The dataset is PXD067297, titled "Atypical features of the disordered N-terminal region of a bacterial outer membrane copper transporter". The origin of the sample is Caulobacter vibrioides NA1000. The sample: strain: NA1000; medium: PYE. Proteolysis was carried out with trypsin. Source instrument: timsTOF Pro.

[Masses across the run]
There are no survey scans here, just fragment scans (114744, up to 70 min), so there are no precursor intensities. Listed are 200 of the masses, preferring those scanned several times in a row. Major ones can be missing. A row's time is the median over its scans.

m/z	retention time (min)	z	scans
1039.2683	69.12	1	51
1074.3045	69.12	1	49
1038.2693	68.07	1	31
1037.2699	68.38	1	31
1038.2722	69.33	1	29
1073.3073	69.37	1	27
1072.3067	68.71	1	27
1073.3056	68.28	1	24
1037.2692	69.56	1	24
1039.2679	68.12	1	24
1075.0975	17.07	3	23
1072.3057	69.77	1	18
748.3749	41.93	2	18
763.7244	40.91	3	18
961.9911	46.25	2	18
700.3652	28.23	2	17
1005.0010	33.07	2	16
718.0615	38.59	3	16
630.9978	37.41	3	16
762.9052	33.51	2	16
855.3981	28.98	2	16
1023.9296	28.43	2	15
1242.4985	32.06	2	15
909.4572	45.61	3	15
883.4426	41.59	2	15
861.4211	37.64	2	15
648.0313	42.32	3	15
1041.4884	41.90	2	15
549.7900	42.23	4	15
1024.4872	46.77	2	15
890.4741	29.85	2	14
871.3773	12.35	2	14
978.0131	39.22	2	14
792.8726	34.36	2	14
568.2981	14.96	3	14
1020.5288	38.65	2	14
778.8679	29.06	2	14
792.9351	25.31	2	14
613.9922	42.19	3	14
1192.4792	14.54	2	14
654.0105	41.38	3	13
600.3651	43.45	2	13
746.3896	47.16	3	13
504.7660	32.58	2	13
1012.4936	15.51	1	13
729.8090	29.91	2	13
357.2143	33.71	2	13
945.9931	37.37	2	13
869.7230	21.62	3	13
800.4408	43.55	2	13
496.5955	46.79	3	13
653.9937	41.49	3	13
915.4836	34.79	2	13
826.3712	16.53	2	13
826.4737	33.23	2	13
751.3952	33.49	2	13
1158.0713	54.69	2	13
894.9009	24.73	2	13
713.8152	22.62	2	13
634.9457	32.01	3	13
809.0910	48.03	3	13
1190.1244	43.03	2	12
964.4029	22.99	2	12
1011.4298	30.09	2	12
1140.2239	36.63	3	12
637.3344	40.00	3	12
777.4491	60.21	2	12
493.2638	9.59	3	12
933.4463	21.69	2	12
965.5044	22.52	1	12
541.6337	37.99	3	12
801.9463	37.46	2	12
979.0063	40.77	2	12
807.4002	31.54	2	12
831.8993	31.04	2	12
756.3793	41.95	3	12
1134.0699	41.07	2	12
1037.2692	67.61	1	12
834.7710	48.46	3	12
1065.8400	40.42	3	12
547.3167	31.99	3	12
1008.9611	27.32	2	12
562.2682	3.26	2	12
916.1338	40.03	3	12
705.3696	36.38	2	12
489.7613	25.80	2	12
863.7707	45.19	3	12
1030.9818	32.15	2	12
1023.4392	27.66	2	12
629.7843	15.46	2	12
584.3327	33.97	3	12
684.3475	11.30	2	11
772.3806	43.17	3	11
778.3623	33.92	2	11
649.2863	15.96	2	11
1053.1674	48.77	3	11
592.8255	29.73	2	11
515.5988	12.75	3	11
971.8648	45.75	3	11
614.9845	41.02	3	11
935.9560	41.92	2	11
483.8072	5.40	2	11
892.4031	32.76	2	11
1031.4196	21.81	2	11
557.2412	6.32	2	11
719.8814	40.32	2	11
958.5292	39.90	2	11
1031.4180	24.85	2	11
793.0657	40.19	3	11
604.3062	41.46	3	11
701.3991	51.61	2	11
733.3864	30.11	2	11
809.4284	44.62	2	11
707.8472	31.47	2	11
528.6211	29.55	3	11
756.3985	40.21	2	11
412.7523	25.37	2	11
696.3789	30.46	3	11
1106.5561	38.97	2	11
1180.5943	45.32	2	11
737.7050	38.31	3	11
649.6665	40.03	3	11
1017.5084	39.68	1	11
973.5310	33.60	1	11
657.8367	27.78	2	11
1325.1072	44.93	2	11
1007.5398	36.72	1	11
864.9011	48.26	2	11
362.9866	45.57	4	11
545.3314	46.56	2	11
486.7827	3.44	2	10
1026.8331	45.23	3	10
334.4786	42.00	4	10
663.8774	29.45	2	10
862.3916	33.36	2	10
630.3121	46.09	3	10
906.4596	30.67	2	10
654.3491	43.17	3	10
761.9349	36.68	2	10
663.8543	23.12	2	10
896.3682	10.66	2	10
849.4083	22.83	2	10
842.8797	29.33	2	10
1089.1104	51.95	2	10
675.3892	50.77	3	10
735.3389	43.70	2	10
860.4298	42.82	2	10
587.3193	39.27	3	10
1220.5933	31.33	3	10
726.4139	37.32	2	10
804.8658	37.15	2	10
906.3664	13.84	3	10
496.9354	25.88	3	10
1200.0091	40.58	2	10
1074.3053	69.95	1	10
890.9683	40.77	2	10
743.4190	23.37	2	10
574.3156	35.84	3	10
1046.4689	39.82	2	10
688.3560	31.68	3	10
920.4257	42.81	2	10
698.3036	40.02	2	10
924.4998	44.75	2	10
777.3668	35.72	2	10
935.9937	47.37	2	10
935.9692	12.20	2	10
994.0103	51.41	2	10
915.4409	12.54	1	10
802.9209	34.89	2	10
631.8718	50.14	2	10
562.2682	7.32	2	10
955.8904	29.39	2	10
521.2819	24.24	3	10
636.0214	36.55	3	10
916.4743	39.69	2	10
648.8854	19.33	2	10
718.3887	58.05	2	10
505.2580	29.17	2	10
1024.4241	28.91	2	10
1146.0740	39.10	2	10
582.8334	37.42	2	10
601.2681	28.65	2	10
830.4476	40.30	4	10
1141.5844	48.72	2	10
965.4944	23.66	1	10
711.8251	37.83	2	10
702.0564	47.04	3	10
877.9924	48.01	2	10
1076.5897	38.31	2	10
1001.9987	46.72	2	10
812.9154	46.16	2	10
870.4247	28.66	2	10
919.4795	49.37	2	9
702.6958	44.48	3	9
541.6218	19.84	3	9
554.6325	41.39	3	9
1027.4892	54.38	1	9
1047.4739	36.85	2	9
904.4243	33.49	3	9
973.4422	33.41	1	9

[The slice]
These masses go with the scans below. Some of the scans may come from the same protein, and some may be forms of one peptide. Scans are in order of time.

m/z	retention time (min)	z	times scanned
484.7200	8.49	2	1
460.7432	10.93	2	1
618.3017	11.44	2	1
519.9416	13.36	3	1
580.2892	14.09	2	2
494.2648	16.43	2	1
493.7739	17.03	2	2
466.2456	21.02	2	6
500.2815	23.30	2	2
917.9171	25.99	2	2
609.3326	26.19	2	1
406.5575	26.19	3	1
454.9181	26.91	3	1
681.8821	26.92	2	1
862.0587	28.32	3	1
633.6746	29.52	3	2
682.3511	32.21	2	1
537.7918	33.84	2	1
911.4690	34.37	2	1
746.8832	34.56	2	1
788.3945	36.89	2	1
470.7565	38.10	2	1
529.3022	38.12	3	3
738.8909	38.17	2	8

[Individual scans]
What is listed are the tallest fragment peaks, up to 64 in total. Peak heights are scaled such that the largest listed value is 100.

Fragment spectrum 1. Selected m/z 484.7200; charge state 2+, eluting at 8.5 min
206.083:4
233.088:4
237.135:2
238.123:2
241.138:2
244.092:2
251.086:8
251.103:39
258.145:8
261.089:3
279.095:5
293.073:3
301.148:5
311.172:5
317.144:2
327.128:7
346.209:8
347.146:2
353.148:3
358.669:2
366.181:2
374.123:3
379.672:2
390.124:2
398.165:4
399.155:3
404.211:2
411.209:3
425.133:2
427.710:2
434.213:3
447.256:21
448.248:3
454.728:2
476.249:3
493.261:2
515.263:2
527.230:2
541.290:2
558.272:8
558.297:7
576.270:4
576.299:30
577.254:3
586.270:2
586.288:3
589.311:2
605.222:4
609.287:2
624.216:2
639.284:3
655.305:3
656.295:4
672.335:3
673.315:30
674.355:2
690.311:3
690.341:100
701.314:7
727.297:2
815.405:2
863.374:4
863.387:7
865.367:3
Peak assignments:
| m/z | ion |
|---|---|
| 244.092 | internal-NE |
| 251.103 | a(2) |
| 258.145 | y(2)-17 |
| 261.089 | b(2)-18 |
| 279.095 | b(2) |
| 301.148 | internal-TAQ |
| 346.209 | y(3) |
| 447.256 | y(4) |
| 576.299 | y(5) |
| 605.222 | b(5)-18 |
| 672.335 | y(6)-18 |
| 673.315 | y(6)-17 |
| 690.341 | y(6) |
Peptide: DYNETAQK (99%)

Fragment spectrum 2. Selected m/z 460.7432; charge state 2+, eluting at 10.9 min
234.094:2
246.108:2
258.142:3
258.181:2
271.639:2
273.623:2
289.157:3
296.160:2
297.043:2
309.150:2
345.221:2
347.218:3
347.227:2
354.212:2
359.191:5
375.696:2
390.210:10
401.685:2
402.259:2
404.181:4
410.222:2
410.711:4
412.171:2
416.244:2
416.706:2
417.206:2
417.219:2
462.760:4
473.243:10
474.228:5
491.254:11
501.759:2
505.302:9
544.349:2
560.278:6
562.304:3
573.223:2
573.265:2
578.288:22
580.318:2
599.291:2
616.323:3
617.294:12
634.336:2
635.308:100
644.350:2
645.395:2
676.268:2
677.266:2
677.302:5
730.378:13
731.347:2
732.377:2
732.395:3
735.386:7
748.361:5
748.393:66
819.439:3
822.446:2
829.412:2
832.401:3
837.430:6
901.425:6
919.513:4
Peak assignments:
| m/z | ion |
|---|---|
| 246.108 | internal-GST |
| 258.142 | internal-LGS |
| 258.181 | a(3) |
| 309.150 | y(7)-18^2+ |
| 359.191 | internal-LGST |
| 390.210 | y(4) |
| 410.222 | y(9)^2+ |
| 473.243 | y(5)-18 |
| 474.228 | y(5)-17 |
| 491.254 | y(5) |
| 560.278 | y(6)-18 |
| 578.288 | y(6) |
| 617.294 | y(7)-18 |
| 635.308 | y(7) |
| 730.378 | y(8)-18 |
| 748.393 | y(8) |
| 819.439 | y(9) |
Peptide: TALGSTASGR (99%)

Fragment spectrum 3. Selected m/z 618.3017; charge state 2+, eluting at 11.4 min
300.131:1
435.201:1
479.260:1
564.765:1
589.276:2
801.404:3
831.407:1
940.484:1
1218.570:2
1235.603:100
Peak assignments:
| m/z | ion |
|---|---|
| 435.201 | b(3) |
| 479.260 | y(8)^2+ |
| 801.404 | y(7) |
| 831.407 | b(7) |
| 940.484 | y(8)-17 |
| 1235.603 | parent |
Peptide: YDRPVAETER (90%)

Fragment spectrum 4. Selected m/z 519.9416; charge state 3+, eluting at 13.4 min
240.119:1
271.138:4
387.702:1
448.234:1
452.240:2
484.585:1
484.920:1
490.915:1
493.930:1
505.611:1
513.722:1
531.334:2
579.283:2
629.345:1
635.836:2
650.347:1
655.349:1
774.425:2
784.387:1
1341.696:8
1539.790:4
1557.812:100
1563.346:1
Peak assignments:
| m/z | ion |
|---|---|
| 271.138 | b(3) |
| 452.240 | y(7)^2+ |
| 531.334 | y(4) |
| 579.283 | y(9)-17^2+ |
| 629.345 | y(5)-17 |
| 635.836 | y(10)-17^2+ |
| 655.349 | b(6) |
| 774.425 | y(6) |
| 784.387 | b(7) |
| 1341.696 | y(11)-17 |
| 1557.812 | parent |
Peptide: AQALRDEQDSLRR (90%)

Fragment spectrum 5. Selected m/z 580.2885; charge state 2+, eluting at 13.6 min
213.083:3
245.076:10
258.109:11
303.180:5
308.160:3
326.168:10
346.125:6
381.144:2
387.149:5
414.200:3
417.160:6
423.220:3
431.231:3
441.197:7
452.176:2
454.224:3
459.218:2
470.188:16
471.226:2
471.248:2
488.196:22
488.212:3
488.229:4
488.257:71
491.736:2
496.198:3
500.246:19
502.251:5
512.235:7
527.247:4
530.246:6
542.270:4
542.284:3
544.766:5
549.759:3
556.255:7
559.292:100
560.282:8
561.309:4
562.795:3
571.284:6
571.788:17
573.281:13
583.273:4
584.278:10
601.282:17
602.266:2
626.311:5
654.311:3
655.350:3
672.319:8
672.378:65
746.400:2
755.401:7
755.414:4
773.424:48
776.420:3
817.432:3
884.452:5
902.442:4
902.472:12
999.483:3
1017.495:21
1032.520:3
Peak assignments:
| m/z | ion |
|---|---|
| 245.076 | internal-DE |
| 258.109 | b(3) |
| 303.180 | y(3) |
| 346.125 | internal-DET |
| 387.149 | b(4) |
| 417.160 | internal-ADET |
| 431.231 | y(4) |
| 470.188 | b(5)-18 |
| 471.226 | y(5)-17 |
| 488.196 | b(5) |
| 488.257 | y(5) |
| 500.246 | y(10)-18^2+ |
| 542.270 | y(6)-17 |
| 544.766 | y(11)^2+ |
| 559.292 | y(6) |
| 571.284 | parent-18^2+ |
| 583.273 | b(6)-18 |
| 601.282 | b(6) |
| 654.311 | b(7)-18 |
| 655.350 | y(7)-17 |
| 672.319 | b(7) |
| 672.378 | y(7) |
| 755.414 | y(8)-18 |
| 773.424 | y(8) |
| 884.452 | y(9)-18 |
| 902.472 | y(9) |
| 999.483 | y(10)-18 |
| 1017.495 | y(10) |
Peptide: AADETLAGQGAR (99%)

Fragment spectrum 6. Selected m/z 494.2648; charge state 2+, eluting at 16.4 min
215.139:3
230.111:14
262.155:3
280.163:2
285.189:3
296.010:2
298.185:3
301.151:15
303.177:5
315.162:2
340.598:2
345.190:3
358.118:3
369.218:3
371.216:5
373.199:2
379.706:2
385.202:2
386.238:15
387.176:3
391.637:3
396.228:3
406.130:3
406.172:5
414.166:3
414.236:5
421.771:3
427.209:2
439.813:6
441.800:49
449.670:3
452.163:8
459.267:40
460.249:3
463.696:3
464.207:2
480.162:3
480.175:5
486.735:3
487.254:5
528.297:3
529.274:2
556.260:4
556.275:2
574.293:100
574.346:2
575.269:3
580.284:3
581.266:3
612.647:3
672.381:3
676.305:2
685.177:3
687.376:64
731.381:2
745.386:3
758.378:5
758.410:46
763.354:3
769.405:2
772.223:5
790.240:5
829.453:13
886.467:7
Peak assignments:
| m/z | ion |
|---|---|
| 230.111 | b(3) |
| 301.151 | b(4) |
| 303.177 | y(3) |
| 379.706 | y(8)^2+ |
| 386.238 | a(5) |
| 396.228 | b(5)-18 |
| 414.236 | b(5) |
| 459.267 | y(5) |
| 574.293 | y(6) |
| 687.376 | y(7) |
| 758.410 | y(8) |
| 829.453 | y(9) |
| 886.467 | y(10) |
Peptide: TGAALN(+0.98)GVAGR (99%)

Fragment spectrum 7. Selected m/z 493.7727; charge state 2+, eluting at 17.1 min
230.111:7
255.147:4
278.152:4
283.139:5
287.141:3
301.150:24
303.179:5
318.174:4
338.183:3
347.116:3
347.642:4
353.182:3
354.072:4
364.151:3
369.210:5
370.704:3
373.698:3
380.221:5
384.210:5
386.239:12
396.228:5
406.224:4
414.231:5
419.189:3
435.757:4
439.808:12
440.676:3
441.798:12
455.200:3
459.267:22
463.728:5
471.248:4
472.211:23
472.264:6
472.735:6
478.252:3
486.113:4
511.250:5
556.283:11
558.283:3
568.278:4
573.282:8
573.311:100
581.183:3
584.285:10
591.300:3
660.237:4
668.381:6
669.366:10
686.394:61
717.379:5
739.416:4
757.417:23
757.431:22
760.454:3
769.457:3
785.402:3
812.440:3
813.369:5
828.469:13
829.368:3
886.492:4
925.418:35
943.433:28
Compared with scan 6, the neutral mass is about 0.98 Da lighter. Recurring here: scan 6's b(3), b(4), b(5), y(3) and y(5). Moved by the same mass: that scan's y(6) to 573.311, y(7) to 686.394, y(8) to 757.431, y(9) to 828.469.
Peak assignments:
| m/z | ion |
|---|---|
| 230.111 | b(3) |
| 283.139 | b(4)-18 |
| 301.150 | b(4) |
| 303.179 | y(3) |
| 370.704 | y(8)-17^2+ |
| 386.239 | a(5) |
| 396.228 | b(5)-18 |
| 406.224 | y(9)-17^2+ |
| 414.231 | b(5) |
| 459.267 | y(5) |
| 511.250 | b(6)-17 |
| 556.283 | y(6)-17 |
| 568.278 | b(7)-17 |
| 573.311 | y(6) |
| 669.366 | y(7)-17 |
| 686.394 | y(7) |
| 757.431 | y(8) |
| 828.469 | y(9) |
Peptide: TGAALNGVAGR (99%)

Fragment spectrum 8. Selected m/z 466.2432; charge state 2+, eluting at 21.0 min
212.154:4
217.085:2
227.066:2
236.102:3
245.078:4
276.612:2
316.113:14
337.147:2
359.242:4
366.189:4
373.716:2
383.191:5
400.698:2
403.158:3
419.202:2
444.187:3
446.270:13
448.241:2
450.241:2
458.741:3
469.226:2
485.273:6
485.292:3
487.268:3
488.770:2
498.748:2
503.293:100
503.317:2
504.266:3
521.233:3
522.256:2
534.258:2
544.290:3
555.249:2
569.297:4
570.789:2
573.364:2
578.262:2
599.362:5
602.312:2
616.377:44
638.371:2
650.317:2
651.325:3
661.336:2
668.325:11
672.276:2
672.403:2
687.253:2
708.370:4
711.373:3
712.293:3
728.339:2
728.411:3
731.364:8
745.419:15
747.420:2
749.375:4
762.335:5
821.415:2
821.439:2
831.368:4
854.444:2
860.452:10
Peak assignments:
| m/z | ion |
|---|---|
| 227.066 | internal-DE-18 |
| 245.078 | internal-DE |
| 316.113 | b(3) |
| 359.242 | y(3) |
| 446.270 | y(4) |
| 503.293 | y(5) |
| 616.377 | y(6) |
| 668.325 | b(7)-18 |
| 745.419 | y(7) |
| 860.452 | y(8) |
Peptide: ADEIGSIAR (99%)

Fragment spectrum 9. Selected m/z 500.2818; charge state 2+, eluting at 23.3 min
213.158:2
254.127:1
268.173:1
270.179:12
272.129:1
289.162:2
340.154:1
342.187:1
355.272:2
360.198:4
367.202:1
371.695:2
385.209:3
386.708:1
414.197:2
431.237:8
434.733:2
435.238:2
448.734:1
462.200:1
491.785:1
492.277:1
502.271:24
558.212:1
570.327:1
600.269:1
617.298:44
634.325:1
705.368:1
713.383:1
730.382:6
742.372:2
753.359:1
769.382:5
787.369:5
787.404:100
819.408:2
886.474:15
Peak assignments:
| m/z | ion |
|---|---|
| 213.158 | b(2) |
| 270.179 | b(3) |
| 289.162 | y(2) |
| 342.187 | y(3)-18 |
| 360.198 | y(3) |
| 385.209 | internal-VGID |
| 431.237 | y(4) |
| 434.733 | y(9)-18^2+ |
| 435.238 | y(9)-18^2+ M+1 |
| 502.271 | y(5) |
| 600.269 | y(6)-17 |
| 617.298 | y(6) |
| 730.382 | y(7) |
| 787.404 | y(8) |
| 886.474 | y(9) |
Peptide: IVGIDAAANR (99%)

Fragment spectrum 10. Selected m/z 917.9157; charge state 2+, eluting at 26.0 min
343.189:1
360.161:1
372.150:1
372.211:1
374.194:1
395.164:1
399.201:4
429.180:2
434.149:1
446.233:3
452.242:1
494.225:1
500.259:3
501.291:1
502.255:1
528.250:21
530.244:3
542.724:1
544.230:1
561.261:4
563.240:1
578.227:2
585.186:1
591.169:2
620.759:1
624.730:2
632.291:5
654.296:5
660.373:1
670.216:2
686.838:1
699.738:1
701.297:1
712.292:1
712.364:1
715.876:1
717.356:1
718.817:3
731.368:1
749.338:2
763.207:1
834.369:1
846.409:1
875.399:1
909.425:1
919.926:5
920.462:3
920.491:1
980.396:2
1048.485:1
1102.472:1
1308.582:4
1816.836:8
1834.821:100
Peak assignments:
| m/z | ion |
|---|---|
| 360.161 | internal-VME |
| 399.201 | b(4) |
| 446.233 | y(5) |
| 528.250 | b(5) |
| 544.230 | y(6)-17 |
| 561.261 | y(6) |
| 632.291 | y(7) |
| 654.296 | y(13)^2+ |
| 718.817 | y(14)^2+ |
| 731.368 | y(8) |
| 875.399 | b(8) |
| 1834.821 | parent |
Peptide: PAVMEPYSDNVADGGGQK (90%)

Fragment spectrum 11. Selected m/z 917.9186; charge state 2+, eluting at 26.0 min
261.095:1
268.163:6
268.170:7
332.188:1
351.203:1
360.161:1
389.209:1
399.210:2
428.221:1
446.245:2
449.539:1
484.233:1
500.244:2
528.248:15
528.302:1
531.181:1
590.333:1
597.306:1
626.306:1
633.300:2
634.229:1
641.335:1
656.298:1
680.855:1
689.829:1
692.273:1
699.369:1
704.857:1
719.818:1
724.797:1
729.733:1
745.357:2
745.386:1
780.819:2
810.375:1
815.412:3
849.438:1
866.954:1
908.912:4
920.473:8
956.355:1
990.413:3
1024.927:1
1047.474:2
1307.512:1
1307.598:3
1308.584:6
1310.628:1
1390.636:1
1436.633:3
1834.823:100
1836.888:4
Peak assignments:
| m/z | ion |
|---|---|
| 268.163 | b(3) |
| 332.188 | y(3) |
| 389.209 | y(4) |
| 399.210 | b(4) |
| 528.248 | b(5) |
| 908.912 | parent-18^2+ |
| 990.413 | b(9) |
| 1047.474 | y(11) |
| 1307.598 | y(13) |
| 1436.633 | y(14) |
| 1834.823 | parent |
Peptide: PAVMEPYSDNVADGGGQK (90%)

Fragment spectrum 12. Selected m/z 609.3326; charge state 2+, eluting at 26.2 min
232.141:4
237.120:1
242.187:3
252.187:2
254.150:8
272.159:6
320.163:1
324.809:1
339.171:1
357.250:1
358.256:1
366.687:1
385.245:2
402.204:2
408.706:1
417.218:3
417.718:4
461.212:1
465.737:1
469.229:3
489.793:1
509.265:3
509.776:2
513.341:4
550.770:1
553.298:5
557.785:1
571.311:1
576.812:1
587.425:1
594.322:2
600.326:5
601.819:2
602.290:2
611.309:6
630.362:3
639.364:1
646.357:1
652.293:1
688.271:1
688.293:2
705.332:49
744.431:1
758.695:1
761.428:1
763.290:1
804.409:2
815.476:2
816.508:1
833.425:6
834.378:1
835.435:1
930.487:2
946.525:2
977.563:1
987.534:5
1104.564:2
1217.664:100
Peak assignments:
| m/z | ion |
|---|---|
| 232.141 | y(2) |
| 254.150 | b(3)-18 |
| 272.159 | b(3) |
| 357.250 | a(4) |
| 385.245 | b(4) |
| 408.706 | y(7)-17^2+ |
| 417.218 | y(7)^2+ |
| 461.212 | y(4) |
| 513.341 | b(5) |
| 600.326 | parent-18^2+ |
| 705.332 | y(6) |
| 833.425 | y(7) |
| 946.525 | y(8) |
| 1217.664 | parent |
Peptide: LSALKPFNDGR (99%)

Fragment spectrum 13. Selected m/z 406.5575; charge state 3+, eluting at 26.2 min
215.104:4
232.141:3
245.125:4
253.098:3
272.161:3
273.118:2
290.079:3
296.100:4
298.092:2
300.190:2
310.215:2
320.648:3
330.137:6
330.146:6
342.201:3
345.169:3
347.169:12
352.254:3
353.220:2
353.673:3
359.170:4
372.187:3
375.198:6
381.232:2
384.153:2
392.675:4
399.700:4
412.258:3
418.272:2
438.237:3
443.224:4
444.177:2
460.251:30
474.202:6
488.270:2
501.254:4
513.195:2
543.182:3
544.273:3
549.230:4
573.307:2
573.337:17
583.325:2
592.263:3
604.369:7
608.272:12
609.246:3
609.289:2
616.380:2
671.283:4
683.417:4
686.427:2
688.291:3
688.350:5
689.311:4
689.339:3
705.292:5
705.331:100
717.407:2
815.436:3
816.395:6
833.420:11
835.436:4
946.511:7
Same neutral mass as scan 12, at another charge and at about the same time. The peaks in common include that scan's b(3), y(2), y(6), y(7) and y(8).
Peak assignments:
| m/z | ion |
|---|---|
| 232.141 | y(2) |
| 272.161 | b(3) |
| 347.169 | y(3) |
| 359.170 | internal-PFN |
| 474.202 | internal-PFND |
| 705.331 | y(6) |
| 816.395 | y(7)-17 |
| 833.420 | y(7) |
| 946.511 | y(8) |
Peptide: LSALKPFNDGR (99%)

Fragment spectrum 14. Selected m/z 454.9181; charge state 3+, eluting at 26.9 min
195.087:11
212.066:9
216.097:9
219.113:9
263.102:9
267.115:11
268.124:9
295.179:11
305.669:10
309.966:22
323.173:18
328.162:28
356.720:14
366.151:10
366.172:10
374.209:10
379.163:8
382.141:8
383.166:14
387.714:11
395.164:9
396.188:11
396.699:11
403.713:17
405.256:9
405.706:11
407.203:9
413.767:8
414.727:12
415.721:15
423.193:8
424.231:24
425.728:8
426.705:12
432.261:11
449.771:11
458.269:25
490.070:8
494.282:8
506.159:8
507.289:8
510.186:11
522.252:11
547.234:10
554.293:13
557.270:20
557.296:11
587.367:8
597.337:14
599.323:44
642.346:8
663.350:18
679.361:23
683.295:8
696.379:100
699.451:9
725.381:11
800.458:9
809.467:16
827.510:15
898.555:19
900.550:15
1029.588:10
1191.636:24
Peak assignments:
| m/z | ion |
|---|---|
| 405.256 | y(7)-18^2+ |
| 449.771 | y(8)^2+ |
| 458.269 | y(4) |
| 699.451 | y(6) |
| 827.510 | y(7) |
| 898.555 | y(8) |
| 1029.588 | y(9) |
Peptide: AVYMAQLKPVSR (90%)

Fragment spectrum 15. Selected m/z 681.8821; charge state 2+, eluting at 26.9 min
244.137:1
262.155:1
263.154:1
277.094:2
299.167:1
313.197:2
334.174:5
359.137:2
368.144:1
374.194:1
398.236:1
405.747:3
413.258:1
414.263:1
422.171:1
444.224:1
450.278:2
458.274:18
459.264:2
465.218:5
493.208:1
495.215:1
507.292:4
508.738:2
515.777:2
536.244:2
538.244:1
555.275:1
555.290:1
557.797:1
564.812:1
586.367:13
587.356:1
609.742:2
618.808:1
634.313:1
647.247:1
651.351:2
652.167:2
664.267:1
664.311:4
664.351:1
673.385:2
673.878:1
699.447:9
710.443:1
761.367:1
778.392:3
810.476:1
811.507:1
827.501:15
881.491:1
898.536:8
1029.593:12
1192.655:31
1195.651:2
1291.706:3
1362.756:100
The same neutral mass as scan 14, at another charge and at about the same time. Shared peaks include scan 14's y(4), y(6), y(7), y(8) and y(9).
Peak assignments:
| m/z | ion |
|---|---|
| 244.137 | y(2)-18 |
| 262.155 | y(2) |
| 334.174 | b(3) |
| 405.747 | y(7)-17^2+ |
| 414.263 | y(7)^2+ |
| 444.224 | internal-MAQL |
| 458.274 | y(4) |
| 465.218 | b(4) |
| 536.244 | b(5) |
| 586.367 | y(5) |
| 664.311 | b(6) |
| 699.447 | y(6) |
| 810.476 | y(7)-17 |
| 827.501 | y(7) |
| 898.536 | y(8) |
| 1029.593 | y(9) |
| 1192.655 | y(10) |
| 1291.706 | y(11) |
| 1362.756 | parent |
Peptide: AVYMAQLKPVSR (99%)

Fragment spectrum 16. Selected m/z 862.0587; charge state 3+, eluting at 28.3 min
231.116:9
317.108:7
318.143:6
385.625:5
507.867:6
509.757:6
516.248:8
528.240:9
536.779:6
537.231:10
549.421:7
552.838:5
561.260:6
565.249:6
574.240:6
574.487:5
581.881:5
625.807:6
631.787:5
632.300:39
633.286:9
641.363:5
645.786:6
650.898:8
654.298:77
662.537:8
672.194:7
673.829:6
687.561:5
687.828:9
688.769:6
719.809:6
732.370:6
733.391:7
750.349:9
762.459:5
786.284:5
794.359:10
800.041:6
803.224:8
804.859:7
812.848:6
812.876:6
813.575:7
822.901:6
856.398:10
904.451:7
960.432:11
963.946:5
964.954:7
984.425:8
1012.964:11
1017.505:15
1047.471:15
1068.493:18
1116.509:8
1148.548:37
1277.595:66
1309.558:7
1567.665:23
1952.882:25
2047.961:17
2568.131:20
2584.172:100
Against scan 11, the neutral mass is about 749.33 Da heavier. Recurring here: scan 11's y(11). Moved by the same mass: scan 11's b(3) to 1017.505 (b(10) here), b(4) to 1148.548 (b(11) here), b(5) to 1277.595 (b(12) here).
Peak assignments:
| m/z | ion |
|---|---|
| 231.116 | internal-VM |
| 317.108 | internal-SDN |
| 318.143 | b(3)-18 |
| 537.231 | b(5) |
| 561.260 | y(6) |
| 632.300 | y(7) |
| 645.786 | y(13)-17^2+ |
| 654.298 | y(13)^2+ |
| 687.828 | b(13)^2+ |
| 750.349 | b(7) |
| 812.876 | b(15)^2+ |
| 960.432 | y(10) |
| 1017.505 | b(10) |
| 1047.471 | y(11) |
| 1116.509 | y(22)-17^2+ |
| 1148.548 | b(11) |
| 1277.595 | b(12) |
| 1567.665 | y(15) |
| 1952.882 | b(18) |
| 2047.961 | y(20) |
| 2584.172 | parent |
Peptide: TSFNSGRPAVMEPYSDNVADGGGQK (90%)

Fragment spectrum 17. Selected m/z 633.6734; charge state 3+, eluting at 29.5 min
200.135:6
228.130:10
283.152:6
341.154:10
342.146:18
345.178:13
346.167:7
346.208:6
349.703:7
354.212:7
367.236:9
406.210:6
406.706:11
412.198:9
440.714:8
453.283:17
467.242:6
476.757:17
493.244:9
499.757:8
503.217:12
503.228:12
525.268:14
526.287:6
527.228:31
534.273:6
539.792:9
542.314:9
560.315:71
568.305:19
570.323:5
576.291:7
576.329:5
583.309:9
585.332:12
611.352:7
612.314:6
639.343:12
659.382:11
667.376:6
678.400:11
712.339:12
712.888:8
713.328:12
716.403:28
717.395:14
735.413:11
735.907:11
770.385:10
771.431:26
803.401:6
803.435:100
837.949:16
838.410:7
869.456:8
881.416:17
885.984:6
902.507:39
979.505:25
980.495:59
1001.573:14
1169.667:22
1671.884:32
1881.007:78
Peak assignments:
| m/z | ion |
|---|---|
| 228.130 | b(2) |
| 342.146 | b(3)-17 |
| 345.178 | internal-SGVT |
| 349.703 | y(7)-18^2+ |
| 354.212 | internal-GKPA |
| 367.236 | internal-PAVV |
| 412.198 | b(4)-18 |
| 440.714 | b(9)-18^2+ |
| 527.228 | b(5)-18 |
| 539.792 | b(11)-18^2+ |
| 560.315 | y(5) |
| 576.329 | y(12)-18^2+ |
| 583.309 | b(12)-18^2+ |
| 585.332 | y(12)^2+ |
| 612.314 | b(13)-17^2+ |
| 659.382 | y(6) |
| 712.339 | b(7)-18 |
| 713.328 | b(7)-17 |
| 716.403 | y(7) |
| 735.413 | y(15)^2+ |
| 803.435 | y(8) |
| 881.416 | b(9)-17 |
| 885.984 | y(18)^2+ |
| 902.507 | y(9) |
| 979.505 | b(10)-18 |
| 980.495 | b(10)-17 |
| 1001.573 | y(10) |
| 1169.667 | y(12) |
| 1671.884 | y(17) |
Peptide: QVMADGKPAVVSGVTLNGR (99%)

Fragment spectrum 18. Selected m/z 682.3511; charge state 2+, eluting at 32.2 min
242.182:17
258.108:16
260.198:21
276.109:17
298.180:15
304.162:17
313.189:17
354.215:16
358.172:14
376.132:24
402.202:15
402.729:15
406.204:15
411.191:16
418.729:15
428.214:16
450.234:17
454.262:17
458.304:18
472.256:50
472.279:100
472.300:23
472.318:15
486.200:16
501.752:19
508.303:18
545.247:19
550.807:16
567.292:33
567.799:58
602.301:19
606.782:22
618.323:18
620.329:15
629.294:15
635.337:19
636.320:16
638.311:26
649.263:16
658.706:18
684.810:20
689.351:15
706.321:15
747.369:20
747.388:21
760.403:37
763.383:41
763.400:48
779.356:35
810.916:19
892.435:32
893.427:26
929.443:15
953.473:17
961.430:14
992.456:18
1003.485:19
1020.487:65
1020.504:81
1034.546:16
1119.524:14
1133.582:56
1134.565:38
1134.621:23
Peak assignments:
| m/z | ion |
|---|---|
| 260.198 | y(2) |
| 454.262 | y(4)-18 |
| 472.256 | b(4) |
| 472.279 | y(4) |
| 501.752 | y(8)-18^2+ |
| 567.292 | y(9)^2+ |
| 618.323 | y(5)-17 |
| 635.337 | y(5) |
| 763.400 | y(6) |
| 892.435 | b(7) |
| 1003.485 | y(8)-17 |
| 1020.504 | y(8) |
| 1133.582 | y(9) |
Peptide: MVIQEQYPDLK (99%)

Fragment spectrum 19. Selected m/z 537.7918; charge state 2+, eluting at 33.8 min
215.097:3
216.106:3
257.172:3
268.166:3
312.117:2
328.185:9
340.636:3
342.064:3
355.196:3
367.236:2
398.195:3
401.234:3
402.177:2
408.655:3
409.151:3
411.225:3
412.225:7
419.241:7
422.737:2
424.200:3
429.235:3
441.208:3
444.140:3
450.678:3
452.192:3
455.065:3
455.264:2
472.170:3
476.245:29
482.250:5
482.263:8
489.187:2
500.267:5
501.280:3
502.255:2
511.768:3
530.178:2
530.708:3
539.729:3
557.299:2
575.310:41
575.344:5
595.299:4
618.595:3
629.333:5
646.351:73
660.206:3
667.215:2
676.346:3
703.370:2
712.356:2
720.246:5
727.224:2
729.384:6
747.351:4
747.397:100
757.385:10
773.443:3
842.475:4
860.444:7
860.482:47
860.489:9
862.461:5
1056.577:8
Peak assignments:
| m/z | ion |
|---|---|
| 328.185 | b(3) |
| 411.225 | b(4)-18 |
| 429.235 | b(4) |
| 476.245 | y(4) |
| 482.263 | b(5)-18 |
| 500.267 | b(5) |
| 557.299 | y(5)-18 |
| 575.310 | y(5) |
| 629.333 | y(6)-17 |
| 646.351 | y(6) |
| 729.384 | y(7)-18 |
| 747.397 | y(7) |
| 842.475 | y(8)-18 |
| 860.482 | y(8) |
Peptide: DVLTAVTEAR (99%)

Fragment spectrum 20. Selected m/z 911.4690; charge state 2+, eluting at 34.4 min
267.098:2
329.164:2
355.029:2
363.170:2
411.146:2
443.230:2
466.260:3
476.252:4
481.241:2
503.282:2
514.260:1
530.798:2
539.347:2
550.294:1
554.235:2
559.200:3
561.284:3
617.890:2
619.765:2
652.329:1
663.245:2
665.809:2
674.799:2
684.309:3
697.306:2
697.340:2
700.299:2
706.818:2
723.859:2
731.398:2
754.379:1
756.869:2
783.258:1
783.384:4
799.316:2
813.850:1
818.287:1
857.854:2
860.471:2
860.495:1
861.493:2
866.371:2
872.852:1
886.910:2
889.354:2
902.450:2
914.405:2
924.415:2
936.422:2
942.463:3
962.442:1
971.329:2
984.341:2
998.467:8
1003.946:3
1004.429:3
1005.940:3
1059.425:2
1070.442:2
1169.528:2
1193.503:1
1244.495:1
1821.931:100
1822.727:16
Peak assignments:
| m/z | ion |
|---|---|
| 363.170 | b(4) |
| 476.252 | y(4) |
| 860.495 | y(8) |
| 902.450 | parent-18^2+ |
| 962.442 | b(9) |
| 1821.931 | parent |
Peptide: GYAAQEKDVLTAVTEAR (60%)

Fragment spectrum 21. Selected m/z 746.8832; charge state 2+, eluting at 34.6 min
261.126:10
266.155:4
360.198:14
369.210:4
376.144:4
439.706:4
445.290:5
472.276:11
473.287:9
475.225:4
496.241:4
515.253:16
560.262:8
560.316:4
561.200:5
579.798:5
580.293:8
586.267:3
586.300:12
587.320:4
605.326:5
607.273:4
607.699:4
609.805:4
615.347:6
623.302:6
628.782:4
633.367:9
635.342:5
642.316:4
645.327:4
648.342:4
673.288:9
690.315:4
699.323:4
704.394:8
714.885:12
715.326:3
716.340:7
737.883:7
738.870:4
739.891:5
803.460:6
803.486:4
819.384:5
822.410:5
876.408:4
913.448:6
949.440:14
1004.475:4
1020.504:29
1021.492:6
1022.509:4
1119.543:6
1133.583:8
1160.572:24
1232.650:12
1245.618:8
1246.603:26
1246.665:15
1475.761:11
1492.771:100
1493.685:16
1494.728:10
Against scan 18, the neutral mass is about 129.06 Da heavier. Recurring here: scan 18's y(4), y(5), y(8) and y(9). Shifted by that mass: scan 18's b(7) to 1021.492 (b(8) here).
Peak assignments:
| m/z | ion |
|---|---|
| 261.126 | b(2) |
| 360.198 | b(3) |
| 472.276 | y(4) |
| 473.287 | b(4) |
| 635.342 | y(5) |
| 714.885 | parent-64^2+ |
| 737.883 | parent-18^2+ |
| 1004.475 | b(8)-17 |
| 1020.504 | y(8) |
| 1021.492 | b(8) |
| 1133.583 | y(9) |
| 1232.650 | y(10) |
| 1492.771 | parent |
Peptide: LM(+15.99)VIQEQYPDLK (90%)

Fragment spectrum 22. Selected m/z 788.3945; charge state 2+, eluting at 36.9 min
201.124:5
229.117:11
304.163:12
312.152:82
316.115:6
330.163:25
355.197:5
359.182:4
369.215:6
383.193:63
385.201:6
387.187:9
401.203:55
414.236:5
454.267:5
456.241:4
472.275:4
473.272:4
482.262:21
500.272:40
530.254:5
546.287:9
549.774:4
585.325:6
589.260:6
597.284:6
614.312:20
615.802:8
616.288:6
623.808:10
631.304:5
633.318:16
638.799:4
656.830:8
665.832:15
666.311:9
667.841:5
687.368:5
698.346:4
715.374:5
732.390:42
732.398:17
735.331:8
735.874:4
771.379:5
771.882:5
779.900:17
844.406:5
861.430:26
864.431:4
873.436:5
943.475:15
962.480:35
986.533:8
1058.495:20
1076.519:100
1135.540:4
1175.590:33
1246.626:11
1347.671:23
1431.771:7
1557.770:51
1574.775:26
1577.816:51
Peak assignments:
| m/z | ion |
|---|---|
| 201.124 | a(2) |
| 229.117 | b(2) |
| 304.163 | y(2) |
| 312.152 | b(3)-18 |
| 330.163 | b(3) |
| 383.193 | b(4)-18 |
| 401.203 | b(4) |
| 472.275 | a(5) |
| 482.262 | b(5)-18 |
| 500.272 | b(5) |
| 530.254 | y(9)-17^2+ |
| 546.287 | y(4) |
| 597.284 | b(6)-17 |
| 614.312 | b(6) |
| 616.288 | y(5)-17 |
| 623.808 | y(11)^2+ |
| 633.318 | y(5) |
| 665.832 | y(12)-17^2+ |
| 698.346 | b(7)-17 |
| 732.390 | y(6) |
| 844.406 | b(8) |
| 861.430 | y(7) |
| 943.475 | b(9) |
| 962.480 | y(8) |
| 1058.495 | y(9)-18 |
| 1076.519 | y(9) |
| 1175.590 | y(10) |
| 1246.626 | y(11) |
| 1347.671 | y(12) |
Peptide: DLTAVNTEVSEIER (99%)

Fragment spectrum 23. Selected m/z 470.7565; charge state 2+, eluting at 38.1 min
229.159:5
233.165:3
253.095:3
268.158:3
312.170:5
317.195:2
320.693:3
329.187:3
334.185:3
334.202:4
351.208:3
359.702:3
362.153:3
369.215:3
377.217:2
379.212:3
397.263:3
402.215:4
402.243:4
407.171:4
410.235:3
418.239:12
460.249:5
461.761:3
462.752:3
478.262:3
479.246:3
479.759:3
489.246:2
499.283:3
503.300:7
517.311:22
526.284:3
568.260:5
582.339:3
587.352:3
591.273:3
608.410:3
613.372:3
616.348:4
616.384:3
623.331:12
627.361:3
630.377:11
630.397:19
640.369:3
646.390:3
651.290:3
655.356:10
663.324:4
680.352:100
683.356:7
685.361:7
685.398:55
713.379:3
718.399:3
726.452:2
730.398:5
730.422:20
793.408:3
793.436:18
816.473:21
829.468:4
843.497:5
Peak assignments:
| m/z | ion |
|---|---|
| 233.165 | a(2) |
| 312.170 | y(4)^2+ |
| 407.171 | internal-GYW |
| 623.331 | y(4) |
| 663.324 | y(5)-17 |
| 680.352 | y(5) |
| 793.436 | y(6) |
Peptide: FIGYWVR (85%)

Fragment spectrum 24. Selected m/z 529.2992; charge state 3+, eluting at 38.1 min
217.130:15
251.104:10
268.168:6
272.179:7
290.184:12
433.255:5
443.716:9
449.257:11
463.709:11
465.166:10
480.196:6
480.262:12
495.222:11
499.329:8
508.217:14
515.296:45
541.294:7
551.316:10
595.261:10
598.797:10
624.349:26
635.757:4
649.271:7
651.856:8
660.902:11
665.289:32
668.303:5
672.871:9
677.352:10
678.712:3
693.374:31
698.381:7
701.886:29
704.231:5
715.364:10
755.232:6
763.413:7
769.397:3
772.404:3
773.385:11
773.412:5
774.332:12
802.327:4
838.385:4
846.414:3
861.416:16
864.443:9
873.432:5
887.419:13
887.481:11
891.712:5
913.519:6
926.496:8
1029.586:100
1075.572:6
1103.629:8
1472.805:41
Peak assignments:
| m/z | ion |
|---|---|
| 268.168 | internal-APV |
| 515.296 | y(8)^2+ |
| 624.349 | y(10)^2+ |
| 672.871 | y(11)^2+ |
| 1029.586 | y(8) |
| 1472.805 | y(13) |
Peptide: IAGPFAPVYEPLRR (90%)

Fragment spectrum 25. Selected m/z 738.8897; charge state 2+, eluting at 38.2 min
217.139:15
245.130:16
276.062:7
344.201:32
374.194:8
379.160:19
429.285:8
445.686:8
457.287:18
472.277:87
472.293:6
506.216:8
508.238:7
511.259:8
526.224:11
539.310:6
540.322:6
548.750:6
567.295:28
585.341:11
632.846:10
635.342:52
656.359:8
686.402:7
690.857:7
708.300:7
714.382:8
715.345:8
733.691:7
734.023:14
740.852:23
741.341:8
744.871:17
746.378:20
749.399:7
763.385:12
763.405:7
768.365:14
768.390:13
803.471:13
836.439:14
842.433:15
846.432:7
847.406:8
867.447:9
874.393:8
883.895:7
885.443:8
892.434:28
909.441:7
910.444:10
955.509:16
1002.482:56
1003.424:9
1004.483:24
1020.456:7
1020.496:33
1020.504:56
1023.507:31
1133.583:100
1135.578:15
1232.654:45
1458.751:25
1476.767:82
Compared with scan 21, the neutral mass is about 15.99 Da lighter. The peaks in common include scan 21's y(4), y(5), y(8), y(9) and y(10).
Peak assignments:
| m/z | ion |
|---|---|
| 217.139 | a(2) |
| 245.130 | b(2) |
| 344.201 | b(3) |
| 457.287 | b(4) |
| 472.277 | y(4) |
| 567.295 | y(9)^2+ |
| 585.341 | b(5) |
| 635.342 | y(5) |
| 714.382 | b(6) |
| 746.378 | y(6)-17 |
| 763.405 | y(6) |
| 842.433 | b(7) |
| 892.434 | y(7) |
| 1002.482 | y(8)-18 |
| 1020.496 | y(8) |
| 1133.583 | y(9) |
| 1232.654 | y(10) |
| 1476.767 | parent |
Peptide: LMVIQEQYPDLK (99%)

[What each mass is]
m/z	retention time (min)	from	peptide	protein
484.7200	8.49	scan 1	DYNETAQK	LemA protein (A0A0H3CDF3)
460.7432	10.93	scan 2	TALGSTASGR	Methyl-accepting chemotaxis protein (A0A0H3CDH1)
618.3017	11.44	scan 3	YDRPVAETER	Methyl-accepting chemotaxis protein (A0A0H3CDH1)
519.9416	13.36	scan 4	AQALRDEQDSLRR	Methyl-accepting chemotaxis protein (A0A0H3CDH1)
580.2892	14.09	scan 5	AADETLAGQGAR	Methyl-accepting chemotaxis protein (A0A0H3CDH1)
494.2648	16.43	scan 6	TGAALN(+0.98)GVAGR	Methyl-accepting chemotaxis protein (A0A0H3CDH1)
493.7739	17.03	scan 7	TGAALNGVAGR	Methyl-accepting chemotaxis protein (A0A0H3CDH1)
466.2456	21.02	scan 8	ADEIGSIAR	Methyl-accepting chemotaxis protein (A0A0H3CDH1)
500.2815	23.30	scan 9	IVGIDAAANR	Methyl-accepting chemotaxis protein (A0A0H3CDH1)
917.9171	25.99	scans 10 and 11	PAVMEPYSDNVADGGGQK	Methyl-accepting chemotaxis protein (A0A0H3CDH1)
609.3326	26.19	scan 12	LSALKPFNDGR	Methyl-accepting chemotaxis protein (A0A0H3CDH1)
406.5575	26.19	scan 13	LSALKPFNDGR	Methyl-accepting chemotaxis protein (A0A0H3CDH1)
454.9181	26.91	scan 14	AVYMAQLKPVSR	Methyl-accepting chemotaxis protein (A0A0H3CDH1)
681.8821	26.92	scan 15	AVYMAQLKPVSR	Methyl-accepting chemotaxis protein (A0A0H3CDH1)
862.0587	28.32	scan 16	TSFNSGRPAVMEPYSDNVADGGGQK	Methyl-accepting chemotaxis protein (A0A0H3CDH1)
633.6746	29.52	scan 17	QVMADGKPAVVSGVTLNGR	Methyl-accepting chemotaxis protein (A0A0H3CDH1)
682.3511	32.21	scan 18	MVIQEQYPDLK	LemA protein (A0A0H3CDF3)
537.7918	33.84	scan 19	DVLTAVTEAR	LemA protein (A0A0H3CDF3)
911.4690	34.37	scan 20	GYAAQEKDVLTAVTEAR (uncertain)	LemA protein (A0A0H3CDF3), if the peptide is right
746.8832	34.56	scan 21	LM(+15.99)VIQEQYPDLK	LemA protein (A0A0H3CDF3)
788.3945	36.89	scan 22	DLTAVNTEVSEIER	Methyl-accepting chemotaxis protein (A0A0H3CDH1)
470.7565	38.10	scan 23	FIGYWVR	Methyl-accepting chemotaxis protein (A0A0H3CDH1)
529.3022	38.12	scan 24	IAGPFAPVYEPLRR	Methyl-accepting chemotaxis protein (A0A0H3CDH1)
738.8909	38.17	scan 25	LMVIQEQYPDLK	LemA protein (A0A0H3CDF3)

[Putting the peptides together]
- Scans 1, 18, 19, 21 and 25: 4 peptides of LemA protein (CCNA_03568, A0A0H3CDF3). These scans cover residues 75-84, 120-131 and 156-163 of its 216 residues. Scan 20 may belong here too.
- Scans 2, 3, 4, 5, 6, 7, 8, 9, 10, 11, 12, 13, 14, 15, 16, 17, 22, 23 and 24: 15 peptides of Methyl-accepting chemotaxis protein (CCNA_02935, A0A0H3CDH1). These scans cover residues 92-103, 130-146, 168-192, 226-236, 269-287, 368-386, 398-410, 452-465, 649-669, 680-693 and 707-718 of its 737 residues.